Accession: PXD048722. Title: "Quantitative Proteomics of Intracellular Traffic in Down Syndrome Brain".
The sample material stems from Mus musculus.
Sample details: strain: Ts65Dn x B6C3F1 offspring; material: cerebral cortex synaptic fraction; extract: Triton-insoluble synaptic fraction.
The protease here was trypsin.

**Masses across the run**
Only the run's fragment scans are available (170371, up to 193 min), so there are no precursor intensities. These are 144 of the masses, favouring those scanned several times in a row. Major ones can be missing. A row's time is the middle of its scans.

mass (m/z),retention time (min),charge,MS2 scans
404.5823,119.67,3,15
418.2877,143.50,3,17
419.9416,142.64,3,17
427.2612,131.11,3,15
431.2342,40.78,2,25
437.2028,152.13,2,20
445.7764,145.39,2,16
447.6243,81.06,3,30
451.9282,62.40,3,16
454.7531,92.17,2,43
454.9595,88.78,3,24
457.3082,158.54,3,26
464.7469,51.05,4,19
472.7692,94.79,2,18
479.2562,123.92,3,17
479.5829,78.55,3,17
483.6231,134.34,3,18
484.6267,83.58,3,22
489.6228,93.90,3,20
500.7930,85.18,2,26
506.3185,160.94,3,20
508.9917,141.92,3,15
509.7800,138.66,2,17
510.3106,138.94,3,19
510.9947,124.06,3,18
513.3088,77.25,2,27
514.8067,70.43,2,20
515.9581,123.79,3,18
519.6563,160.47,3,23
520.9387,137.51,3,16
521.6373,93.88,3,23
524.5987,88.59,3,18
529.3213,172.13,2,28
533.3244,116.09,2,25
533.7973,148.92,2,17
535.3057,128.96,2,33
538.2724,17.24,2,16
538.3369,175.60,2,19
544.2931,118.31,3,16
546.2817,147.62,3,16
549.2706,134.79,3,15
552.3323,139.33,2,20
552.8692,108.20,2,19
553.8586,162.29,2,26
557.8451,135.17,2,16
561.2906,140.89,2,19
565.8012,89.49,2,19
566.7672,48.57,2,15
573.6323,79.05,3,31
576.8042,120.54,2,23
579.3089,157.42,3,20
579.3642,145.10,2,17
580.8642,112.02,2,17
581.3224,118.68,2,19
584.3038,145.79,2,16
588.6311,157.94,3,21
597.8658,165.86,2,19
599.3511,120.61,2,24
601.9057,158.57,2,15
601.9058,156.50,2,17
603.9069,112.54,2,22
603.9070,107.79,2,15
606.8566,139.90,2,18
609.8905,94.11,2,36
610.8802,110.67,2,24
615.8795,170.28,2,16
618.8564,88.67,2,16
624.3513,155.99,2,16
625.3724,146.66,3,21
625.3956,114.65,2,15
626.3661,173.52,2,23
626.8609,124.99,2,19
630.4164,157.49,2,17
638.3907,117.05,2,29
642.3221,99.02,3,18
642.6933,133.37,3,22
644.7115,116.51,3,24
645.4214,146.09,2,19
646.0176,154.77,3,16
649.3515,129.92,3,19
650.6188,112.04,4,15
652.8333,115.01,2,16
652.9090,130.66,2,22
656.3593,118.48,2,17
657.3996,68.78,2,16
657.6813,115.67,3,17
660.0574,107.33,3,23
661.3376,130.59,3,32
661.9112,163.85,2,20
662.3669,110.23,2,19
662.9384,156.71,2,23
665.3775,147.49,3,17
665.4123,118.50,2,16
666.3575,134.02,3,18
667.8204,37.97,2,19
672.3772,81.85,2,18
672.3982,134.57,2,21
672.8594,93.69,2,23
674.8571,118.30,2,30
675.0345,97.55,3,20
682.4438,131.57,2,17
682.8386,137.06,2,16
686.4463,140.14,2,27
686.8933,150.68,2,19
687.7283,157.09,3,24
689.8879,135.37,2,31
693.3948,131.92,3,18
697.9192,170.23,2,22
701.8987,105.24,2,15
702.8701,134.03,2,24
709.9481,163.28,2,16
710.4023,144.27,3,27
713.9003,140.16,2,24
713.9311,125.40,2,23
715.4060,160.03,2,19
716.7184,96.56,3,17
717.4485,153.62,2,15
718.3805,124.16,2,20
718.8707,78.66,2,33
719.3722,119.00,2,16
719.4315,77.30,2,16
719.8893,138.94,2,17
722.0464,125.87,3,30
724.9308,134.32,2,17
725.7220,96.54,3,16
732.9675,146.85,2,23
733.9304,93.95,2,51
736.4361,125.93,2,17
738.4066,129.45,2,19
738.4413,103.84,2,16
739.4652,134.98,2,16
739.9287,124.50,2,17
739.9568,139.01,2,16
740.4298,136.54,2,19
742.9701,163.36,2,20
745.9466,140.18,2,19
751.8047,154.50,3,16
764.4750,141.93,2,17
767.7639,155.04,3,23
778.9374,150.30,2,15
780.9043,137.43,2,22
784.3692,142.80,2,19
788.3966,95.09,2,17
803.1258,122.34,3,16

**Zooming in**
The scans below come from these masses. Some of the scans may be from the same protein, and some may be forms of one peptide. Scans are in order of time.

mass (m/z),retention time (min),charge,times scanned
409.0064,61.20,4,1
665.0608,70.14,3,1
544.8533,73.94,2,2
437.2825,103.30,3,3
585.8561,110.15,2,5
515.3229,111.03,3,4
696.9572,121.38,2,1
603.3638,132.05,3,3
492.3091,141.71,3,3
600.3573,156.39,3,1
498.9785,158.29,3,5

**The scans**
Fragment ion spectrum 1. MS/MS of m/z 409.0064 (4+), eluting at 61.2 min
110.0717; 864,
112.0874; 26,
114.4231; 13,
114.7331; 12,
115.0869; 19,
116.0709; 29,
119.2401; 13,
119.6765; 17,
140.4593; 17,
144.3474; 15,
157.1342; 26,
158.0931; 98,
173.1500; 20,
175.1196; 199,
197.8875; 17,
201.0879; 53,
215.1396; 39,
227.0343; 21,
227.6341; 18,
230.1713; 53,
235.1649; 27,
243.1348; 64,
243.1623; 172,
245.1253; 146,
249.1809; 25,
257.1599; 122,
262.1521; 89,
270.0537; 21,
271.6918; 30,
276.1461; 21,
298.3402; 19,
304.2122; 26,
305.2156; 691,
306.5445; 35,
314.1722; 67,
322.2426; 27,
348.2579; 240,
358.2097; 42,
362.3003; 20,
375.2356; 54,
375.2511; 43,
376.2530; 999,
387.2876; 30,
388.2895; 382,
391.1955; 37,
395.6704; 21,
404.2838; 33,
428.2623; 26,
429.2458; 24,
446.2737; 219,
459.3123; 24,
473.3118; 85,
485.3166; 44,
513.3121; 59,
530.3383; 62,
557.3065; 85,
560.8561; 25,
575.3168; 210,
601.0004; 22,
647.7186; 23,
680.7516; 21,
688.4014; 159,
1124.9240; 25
Peak annotations: y1 (175.12), y2 (262.15), y3 (375.24), y4 (446.27), y5 (575.32), y6 (688.40), y7^2 (560.86), b1 (376.25), b2 (513.31), b2^2 (257.16), b3^2 (473.31), y1-NH3 (158.09), y2-NH3 (245.13), y3-NH3 (358.21), y4-H2O (428.26), y4-NH3 (429.25), y5-H2O (557.31), a1 (348.26), a2 (485.32), internal EA (201.09), internal LE-CO (215.14), internal LE (243.13), internal LEA (314.17), immonium H (110.07), immonium R-NH3 (112.09), tag ion (305.22)
Peptide call: [+304.2071]-AHK[+304.2071]LEAISR
Assignment confidence: confident, 99%
Lower-ranked matches: n/a
From: Cyclin-Y (Ccny, Q8BGU5)

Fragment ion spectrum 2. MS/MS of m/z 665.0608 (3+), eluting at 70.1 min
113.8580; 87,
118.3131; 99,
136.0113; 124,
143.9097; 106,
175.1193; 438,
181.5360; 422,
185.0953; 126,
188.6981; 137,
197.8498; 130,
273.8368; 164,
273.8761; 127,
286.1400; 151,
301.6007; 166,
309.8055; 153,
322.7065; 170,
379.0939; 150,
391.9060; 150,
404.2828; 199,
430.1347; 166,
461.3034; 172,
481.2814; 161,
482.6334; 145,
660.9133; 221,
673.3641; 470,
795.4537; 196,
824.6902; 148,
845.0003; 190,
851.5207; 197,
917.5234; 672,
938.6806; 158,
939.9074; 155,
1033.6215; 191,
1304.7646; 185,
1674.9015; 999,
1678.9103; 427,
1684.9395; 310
Peak annotations: y1 (175.12), y6 (673.36), y9 (1304.76), y12^2 (795.45), b1 (404.28), b2 (461.30), b7^2 (660.91), internal GVE (286.14)
Peptide call: [+304.2071]-VGVEAK[+304.2071]QP[+15.9949]NSAIR
Assignment confidence: doubtful, 35%
Lower-ranked matches: another sequence or form (leaning, 65%)
From: Small ribosomal subunit protein uS12 (Rps23, P62267), if the peptide is right

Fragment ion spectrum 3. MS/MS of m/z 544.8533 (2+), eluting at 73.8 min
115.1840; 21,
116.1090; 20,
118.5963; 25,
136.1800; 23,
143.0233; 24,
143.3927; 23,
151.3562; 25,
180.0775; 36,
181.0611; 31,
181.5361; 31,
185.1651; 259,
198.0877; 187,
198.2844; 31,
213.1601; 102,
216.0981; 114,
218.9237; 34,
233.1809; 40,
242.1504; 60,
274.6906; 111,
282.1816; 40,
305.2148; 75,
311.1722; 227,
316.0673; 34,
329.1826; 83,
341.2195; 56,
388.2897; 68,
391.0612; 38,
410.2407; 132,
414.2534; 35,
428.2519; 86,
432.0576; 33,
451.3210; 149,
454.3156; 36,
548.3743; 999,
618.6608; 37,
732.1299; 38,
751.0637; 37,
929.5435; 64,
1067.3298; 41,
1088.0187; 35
Peak annotations: y1 (451.32), y2 (548.37), b2 (213.16), b3 (341.22), b4 (428.25), b4-H2O (410.24), a2 (185.17), internal QS-H2O (198.09), internal QS (216.10), internal IQ (242.15), internal IQS-H2O (311.17), internal IQS (329.18), tag ion (305.21)
Peptide call: VIQSLPK[+304.2071]
Assignment confidence: confident, 98%
Lower-ranked matches: n/a
From: Acyl-CoA-binding domain-containing protein 5 (Acbd5, Q5XG73)

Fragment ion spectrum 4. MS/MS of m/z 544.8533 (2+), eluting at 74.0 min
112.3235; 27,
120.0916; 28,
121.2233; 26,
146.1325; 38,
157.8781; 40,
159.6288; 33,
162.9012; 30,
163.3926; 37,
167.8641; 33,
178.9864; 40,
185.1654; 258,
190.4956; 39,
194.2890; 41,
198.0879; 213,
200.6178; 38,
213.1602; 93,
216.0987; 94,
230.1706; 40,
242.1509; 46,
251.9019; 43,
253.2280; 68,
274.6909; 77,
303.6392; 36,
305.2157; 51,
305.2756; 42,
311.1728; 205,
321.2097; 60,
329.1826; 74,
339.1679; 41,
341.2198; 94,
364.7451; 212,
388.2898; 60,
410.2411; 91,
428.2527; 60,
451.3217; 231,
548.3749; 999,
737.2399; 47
Same precursor as scan 3 and at about the same time. Shared peaks include that scan's b2, b3, b4, y1 and y2.
Peak annotations: y1 (451.32), y2 (548.37), b2 (213.16), b3 (341.22), b4 (428.25), b4-H2O (410.24), a2 (185.17), internal QS-H2O (198.09), internal QS (216.10), internal IQ (242.15), internal IQS-H2O (311.17), internal IQS (329.18), tag ion (305.22)
Peptide call: VIQSLPK[+304.2071]
Assignment confidence: confident, 98%
Lower-ranked matches: n/a
From: Acyl-CoA-binding domain-containing protein 5 (Acbd5, Q5XG73)

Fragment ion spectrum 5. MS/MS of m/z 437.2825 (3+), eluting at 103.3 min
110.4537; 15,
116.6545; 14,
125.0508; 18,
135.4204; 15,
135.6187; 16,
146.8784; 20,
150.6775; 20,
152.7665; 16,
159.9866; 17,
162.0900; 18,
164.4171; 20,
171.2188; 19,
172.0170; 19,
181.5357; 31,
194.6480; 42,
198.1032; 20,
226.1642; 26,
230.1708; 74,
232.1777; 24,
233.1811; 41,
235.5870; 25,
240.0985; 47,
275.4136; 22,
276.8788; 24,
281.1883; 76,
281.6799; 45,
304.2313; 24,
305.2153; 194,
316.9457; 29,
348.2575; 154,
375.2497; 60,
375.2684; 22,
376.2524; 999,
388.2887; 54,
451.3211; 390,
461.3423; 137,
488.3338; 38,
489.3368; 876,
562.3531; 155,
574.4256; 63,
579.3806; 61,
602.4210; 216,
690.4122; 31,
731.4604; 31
Peak annotations: y1 (451.32), y1^2 (226.16), y3 (579.38), b1 (376.25), b2 (489.34), b3 (602.42), b4 (731.46), y3-NH3 (562.35), y3-NH3^2 (281.68), y4-H2O (690.41), a1 (348.26), a2 (461.34), a3 (574.43), tag ion (305.22)
Peptide call: [+304.2071]-ALLEGAK[+304.2071]
Assignment confidence: doubtful, 25%
Lower-ranked matches: [+304.2071]-ALELGAK[+304.2071] (doubtful, 20%); [+304.2071]-ALEIGAK[+304.2071] (doubtful, 20%); another sequence or form (doubtful, 35%)

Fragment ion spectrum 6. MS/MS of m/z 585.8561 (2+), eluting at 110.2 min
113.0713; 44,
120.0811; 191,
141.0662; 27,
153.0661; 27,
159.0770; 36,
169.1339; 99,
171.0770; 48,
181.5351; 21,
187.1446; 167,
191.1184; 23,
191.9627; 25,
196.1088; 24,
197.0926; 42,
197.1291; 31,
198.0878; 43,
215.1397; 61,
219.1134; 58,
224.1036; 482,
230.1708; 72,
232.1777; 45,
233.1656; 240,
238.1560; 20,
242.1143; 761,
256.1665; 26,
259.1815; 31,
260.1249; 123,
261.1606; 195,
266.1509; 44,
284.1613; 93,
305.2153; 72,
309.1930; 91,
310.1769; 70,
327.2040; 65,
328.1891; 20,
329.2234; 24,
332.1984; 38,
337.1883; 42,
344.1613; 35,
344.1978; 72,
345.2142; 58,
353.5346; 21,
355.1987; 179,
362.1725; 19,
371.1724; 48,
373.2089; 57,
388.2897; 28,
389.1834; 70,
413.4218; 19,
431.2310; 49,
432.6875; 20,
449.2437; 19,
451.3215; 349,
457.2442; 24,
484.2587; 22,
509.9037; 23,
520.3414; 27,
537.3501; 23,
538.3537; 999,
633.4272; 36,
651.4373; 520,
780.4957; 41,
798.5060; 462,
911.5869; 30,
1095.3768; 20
Peak annotations: y1 (451.32), y2 (538.35), y3 (651.44), y4 (798.51), y5 (911.59), b2 (159.08), b3 (260.12), b4 (373.21), y2-H2O (520.34), y3-H2O (633.43), y4-H2O (780.50), b2-H2O (141.07), b3-H2O (242.11), b4-H2O (355.20), a4 (345.21), internal TI-CO (187.14), internal TI-H2O (197.13), internal TI (215.14), internal IF-CO (233.17), internal IF (261.16), internal STIF (449.24), immonium F (120.08), tag ion (305.22)
Peptide call: ASTIFLSK[+304.2071]
Assignment confidence: confident, 99%
Lower-ranked matches: n/a
From: Cyclin-Y (Ccny, Q8BGU5) (or a close relative)

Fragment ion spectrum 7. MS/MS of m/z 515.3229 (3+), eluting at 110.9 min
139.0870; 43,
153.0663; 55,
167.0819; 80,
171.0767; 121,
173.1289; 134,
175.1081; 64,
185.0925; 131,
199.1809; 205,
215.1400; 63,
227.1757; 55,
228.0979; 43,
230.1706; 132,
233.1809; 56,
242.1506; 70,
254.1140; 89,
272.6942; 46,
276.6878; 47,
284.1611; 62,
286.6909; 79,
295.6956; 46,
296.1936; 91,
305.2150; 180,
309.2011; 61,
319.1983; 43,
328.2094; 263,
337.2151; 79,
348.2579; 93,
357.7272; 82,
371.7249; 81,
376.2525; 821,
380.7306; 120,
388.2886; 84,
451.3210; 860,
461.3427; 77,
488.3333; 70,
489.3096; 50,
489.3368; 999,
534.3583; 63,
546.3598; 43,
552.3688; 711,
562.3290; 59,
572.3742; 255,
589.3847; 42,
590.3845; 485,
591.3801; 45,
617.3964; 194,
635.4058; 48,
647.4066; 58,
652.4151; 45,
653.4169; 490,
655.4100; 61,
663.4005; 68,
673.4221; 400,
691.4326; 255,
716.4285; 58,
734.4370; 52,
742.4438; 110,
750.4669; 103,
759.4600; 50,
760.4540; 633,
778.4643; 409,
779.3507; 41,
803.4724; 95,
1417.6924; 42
Peak annotations: y1 (451.32), y2 (552.37), y2^2 (276.69), y3 (653.42), b1 (376.25), b2 (489.34), b3 (590.38), b4 (691.43), b5 (778.46), y2-H2O (534.36), y3-H2O (635.41), b3-H2O (572.37), b4-H2O (673.42), b5-H2O (760.45), a1 (348.26), a2 (461.34), a5 (750.47), internal IT (215.14), tag ion (305.22)
Peptide call: [+304.2071]-AITTSLTTK[+304.2071]
Assignment confidence: confident, 99%
Lower-ranked matches: n/a
From: UDP-glucose:glycoprotein glucosyltransferase 1 (Uggt1, Q6P5E4)

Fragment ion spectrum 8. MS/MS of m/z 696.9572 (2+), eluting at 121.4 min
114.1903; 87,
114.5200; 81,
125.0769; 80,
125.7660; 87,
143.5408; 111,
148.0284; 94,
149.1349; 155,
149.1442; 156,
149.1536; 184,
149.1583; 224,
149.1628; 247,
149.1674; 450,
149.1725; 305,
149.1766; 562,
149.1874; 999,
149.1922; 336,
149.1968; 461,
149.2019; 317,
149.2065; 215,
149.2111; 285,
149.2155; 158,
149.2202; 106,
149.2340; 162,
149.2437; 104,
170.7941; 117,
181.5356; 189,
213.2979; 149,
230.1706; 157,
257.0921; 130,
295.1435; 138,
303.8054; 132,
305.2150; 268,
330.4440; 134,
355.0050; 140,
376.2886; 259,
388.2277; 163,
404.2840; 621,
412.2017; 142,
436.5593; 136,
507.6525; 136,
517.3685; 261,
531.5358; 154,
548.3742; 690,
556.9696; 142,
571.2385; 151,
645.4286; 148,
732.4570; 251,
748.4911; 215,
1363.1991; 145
Compared with scan 3, the neutral mass is about 304.21 Da heavier. Shared peaks include scan 3's y2. Moved by the same mass: that scan's b2 to 517.37, b3 to 645.43, b4 to 732.46.
Peak annotations: y2 (548.37), y4 (748.49), b1 (404.28), b2 (517.37), b3 (645.43), b4 (732.46), a1 (376.29), tag ion (305.22)
Peptide call: [+304.2071]-VIQSLPK[+304.2071]
Assignment confidence: confident, 98%
Lower-ranked matches: n/a
From: Acyl-CoA-binding domain-containing protein 5 (Acbd5, Q5XG73)

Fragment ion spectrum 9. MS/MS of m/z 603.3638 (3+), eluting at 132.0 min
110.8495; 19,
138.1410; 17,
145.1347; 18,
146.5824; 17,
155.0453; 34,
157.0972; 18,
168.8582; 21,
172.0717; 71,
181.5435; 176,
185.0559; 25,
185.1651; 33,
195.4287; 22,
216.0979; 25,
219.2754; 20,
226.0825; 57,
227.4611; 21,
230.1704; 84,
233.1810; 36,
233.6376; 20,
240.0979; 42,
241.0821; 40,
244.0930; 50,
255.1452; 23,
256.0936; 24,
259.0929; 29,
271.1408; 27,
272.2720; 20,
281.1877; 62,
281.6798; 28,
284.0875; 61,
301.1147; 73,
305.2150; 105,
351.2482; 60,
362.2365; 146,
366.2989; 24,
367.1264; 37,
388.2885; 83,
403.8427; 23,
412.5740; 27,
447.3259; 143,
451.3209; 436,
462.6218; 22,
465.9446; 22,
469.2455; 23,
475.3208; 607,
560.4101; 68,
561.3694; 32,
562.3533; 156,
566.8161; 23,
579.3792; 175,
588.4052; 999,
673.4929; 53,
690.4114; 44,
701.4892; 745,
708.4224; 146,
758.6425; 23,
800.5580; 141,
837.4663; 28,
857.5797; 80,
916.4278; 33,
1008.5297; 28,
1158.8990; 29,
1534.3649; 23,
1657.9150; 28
Peak annotations: y1 (451.32), y2 (579.38), y3 (708.42), y4 (837.47), y6 (1008.53), b1 (362.24), b2 (475.32), b3 (588.41), b4 (701.49), b5 (800.56), b6 (857.58), y2-H2O (561.37), y2-NH3 (562.35), y2-NH3^2 (281.68), y3-H2O (690.41), a2 (447.33), a3 (560.41), a4 (673.49), internal VG (157.10), internal GN (172.07), internal NE-CO (216.10), internal NE-H2O (226.08), internal EE-H2O (241.08), internal NE (244.09), internal EE (259.09), internal VGN (271.14), internal GNE (301.11), tag ion (305.22)
Peptide call: [+304.2071]-GIILVGNEEQK[+304.2071]
Assignment confidence: confident, 99%
Lower-ranked matches: n/a
From: Complex I assembly factor ACAD9, mitochondrial (Acad9, Q8JZN5)

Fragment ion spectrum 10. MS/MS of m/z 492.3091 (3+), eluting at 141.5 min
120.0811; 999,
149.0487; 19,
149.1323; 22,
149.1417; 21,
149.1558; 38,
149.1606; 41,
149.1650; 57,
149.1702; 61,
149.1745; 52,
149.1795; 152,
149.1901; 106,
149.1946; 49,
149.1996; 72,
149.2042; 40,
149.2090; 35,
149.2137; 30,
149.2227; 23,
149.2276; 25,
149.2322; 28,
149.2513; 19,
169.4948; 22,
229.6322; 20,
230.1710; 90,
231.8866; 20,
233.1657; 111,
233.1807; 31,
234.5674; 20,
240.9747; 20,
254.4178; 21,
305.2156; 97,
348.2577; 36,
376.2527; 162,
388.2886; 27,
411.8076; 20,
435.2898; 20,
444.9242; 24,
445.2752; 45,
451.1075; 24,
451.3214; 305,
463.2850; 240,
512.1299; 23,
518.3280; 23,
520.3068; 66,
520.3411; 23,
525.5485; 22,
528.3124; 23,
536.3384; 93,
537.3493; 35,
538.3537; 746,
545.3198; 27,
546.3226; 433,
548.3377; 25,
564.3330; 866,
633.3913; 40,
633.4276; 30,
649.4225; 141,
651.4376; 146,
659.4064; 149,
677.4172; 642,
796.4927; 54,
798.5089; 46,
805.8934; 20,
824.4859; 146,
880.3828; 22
Compared with scan 6, the neutral mass is about 304.21 Da heavier. Shared peaks include scan 6's y1, y2, y3 and y4. Shifted by that mass: that scan's b2 to 463.29, b3 to 564.33, b4 to 677.42.
Peak annotations: y1 (451.32), y2 (538.35), y3 (651.44), y4 (798.51), b1 (376.25), b2 (463.29), b3 (564.33), b4 (677.42), b5 (824.49), y2-H2O (520.34), y3-H2O (633.43), b2-H2O (445.28), b3-H2O (546.32), b4-H2O (659.41), a1 (348.26), a2 (435.29), a3 (536.34), a4 (649.42), a5 (796.49), immonium F (120.08), tag ion (305.22)
Peptide call: [+304.2071]-ASTIFLSK[+304.2071]
Assignment confidence: confident, 99%
Lower-ranked matches: n/a
From: Cyclin-Y (Ccny, Q8BGU5) (or a close relative)

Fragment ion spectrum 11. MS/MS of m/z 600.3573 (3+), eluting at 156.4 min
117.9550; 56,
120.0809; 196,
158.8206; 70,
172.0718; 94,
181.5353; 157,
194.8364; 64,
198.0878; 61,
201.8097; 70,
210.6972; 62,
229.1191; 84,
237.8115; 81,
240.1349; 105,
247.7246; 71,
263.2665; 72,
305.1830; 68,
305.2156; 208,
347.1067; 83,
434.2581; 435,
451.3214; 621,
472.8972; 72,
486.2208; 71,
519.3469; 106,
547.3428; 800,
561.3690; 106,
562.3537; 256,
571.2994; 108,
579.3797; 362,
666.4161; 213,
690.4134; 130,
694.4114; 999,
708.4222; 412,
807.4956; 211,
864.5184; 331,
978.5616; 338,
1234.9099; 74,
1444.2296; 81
Peak annotations: y1 (451.32), y2 (579.38), y3 (708.42), b1 (434.26), b2 (547.34), b3 (694.41), b4 (807.50), b5 (864.52), b6 (978.56), y2-H2O (561.37), y2-NH3 (562.35), y3-H2O (690.41), a2 (519.35), a3 (666.42), internal GN (172.07), immonium F (120.08), tag ion (305.22)
Peptide call: [+304.2071]-ELFLGNIEQK[+304.2071]
Assignment confidence: confident, 99%
Lower-ranked matches: n/a
From: Complex I assembly factor ACAD9, mitochondrial (Acad9, Q8JZN5)

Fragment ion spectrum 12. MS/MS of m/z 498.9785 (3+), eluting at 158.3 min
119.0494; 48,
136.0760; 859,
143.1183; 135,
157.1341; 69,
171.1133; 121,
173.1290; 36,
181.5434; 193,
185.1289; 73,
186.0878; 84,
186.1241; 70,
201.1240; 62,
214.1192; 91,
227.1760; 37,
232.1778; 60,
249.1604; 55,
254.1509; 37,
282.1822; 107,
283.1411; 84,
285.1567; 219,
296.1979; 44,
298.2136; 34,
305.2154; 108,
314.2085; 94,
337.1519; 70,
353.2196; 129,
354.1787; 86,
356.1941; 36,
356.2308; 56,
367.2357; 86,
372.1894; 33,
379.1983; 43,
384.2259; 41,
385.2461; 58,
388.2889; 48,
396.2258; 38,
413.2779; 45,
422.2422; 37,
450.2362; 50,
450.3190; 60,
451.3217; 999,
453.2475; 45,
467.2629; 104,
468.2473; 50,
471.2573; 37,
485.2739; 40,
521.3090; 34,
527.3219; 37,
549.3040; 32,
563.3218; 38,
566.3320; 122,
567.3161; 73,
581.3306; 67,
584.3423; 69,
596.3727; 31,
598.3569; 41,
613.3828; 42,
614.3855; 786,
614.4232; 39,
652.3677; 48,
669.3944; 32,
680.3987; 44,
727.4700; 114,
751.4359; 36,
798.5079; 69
Peak annotations: y1 (451.32), y2 (614.39), y3 (727.47), y4 (798.51), b2 (171.11), b3 (285.16), b4 (384.23), b5 (471.26), b6 (584.34), y2-H2O (596.37), b5-H2O (453.25), b6-H2O (566.33), b6-NH3 (567.32), b7-NH3 (680.40), b8-NH3 (751.44), a2 (143.12), a4 (356.23), internal LA-CO (157.13), internal SL-CO (173.13), internal LA (185.13), internal AN (186.09), internal NV-CO (186.12), internal SL (201.12), internal NV (214.12), internal LL (227.18), internal SLL-H2O (296.20), internal LLA (298.21), internal SLL (314.21), internal ANVS (372.19), internal SLLA (385.25), internal VSLL (413.28), immonium Y (136.08), tag ion (305.22)
Peptide call: VANVSLLALYK[+304.2071]
Assignment confidence: confident, 99%
Lower-ranked matches: n/a
From: Small ribosomal subunit protein uS12 (Rps23, P62267)

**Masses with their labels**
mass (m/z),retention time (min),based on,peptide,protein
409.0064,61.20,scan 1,[+304.2071]-AHK[+304.2071]LEAISR,Ccny
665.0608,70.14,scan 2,[+304.2071]-VGVEAK[+304.2071]QP[+15.9949]NSAIR (only a guess),"Rps23, if the peptide is right"
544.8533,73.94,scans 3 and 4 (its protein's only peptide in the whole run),VIQSLPK[+304.2071],Acbd5 (rests on one peptide)
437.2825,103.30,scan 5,[+304.2071]-ALLEGAK[+304.2071] (only a guess),-
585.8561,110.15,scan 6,ASTIFLSK[+304.2071],Ccny (or a close relative)
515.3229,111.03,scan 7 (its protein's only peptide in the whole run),[+304.2071]-AITTSLTTK[+304.2071],Uggt1 (rests on one peptide)
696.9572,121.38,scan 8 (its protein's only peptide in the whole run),[+304.2071]-VIQSLPK[+304.2071],Acbd5 (rests on one peptide)
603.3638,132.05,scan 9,[+304.2071]-GIILVGNEEQK[+304.2071],Acad9
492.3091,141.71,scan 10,[+304.2071]-ASTIFLSK[+304.2071],Ccny (or a close relative)
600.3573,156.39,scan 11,[+304.2071]-ELFLGNIEQK[+304.2071],Acad9
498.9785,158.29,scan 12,VANVSLLALYK[+304.2071],Rps23

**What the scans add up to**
- Scans 1, 6 and 10: 2 peptides of Cyclin-Y (Ccny, Q8BGU5). These scans cover residues 65-72 and 299-307 of its 341 residues. 1 of the peptides could also come from a close relative.
- Scans 9 and 11: 2 peptides of Complex I assembly factor ACAD9, mitochondrial (Acad9, Q8JZN5). These scans cover residues 46-55 and 156-166 of its 625 residues.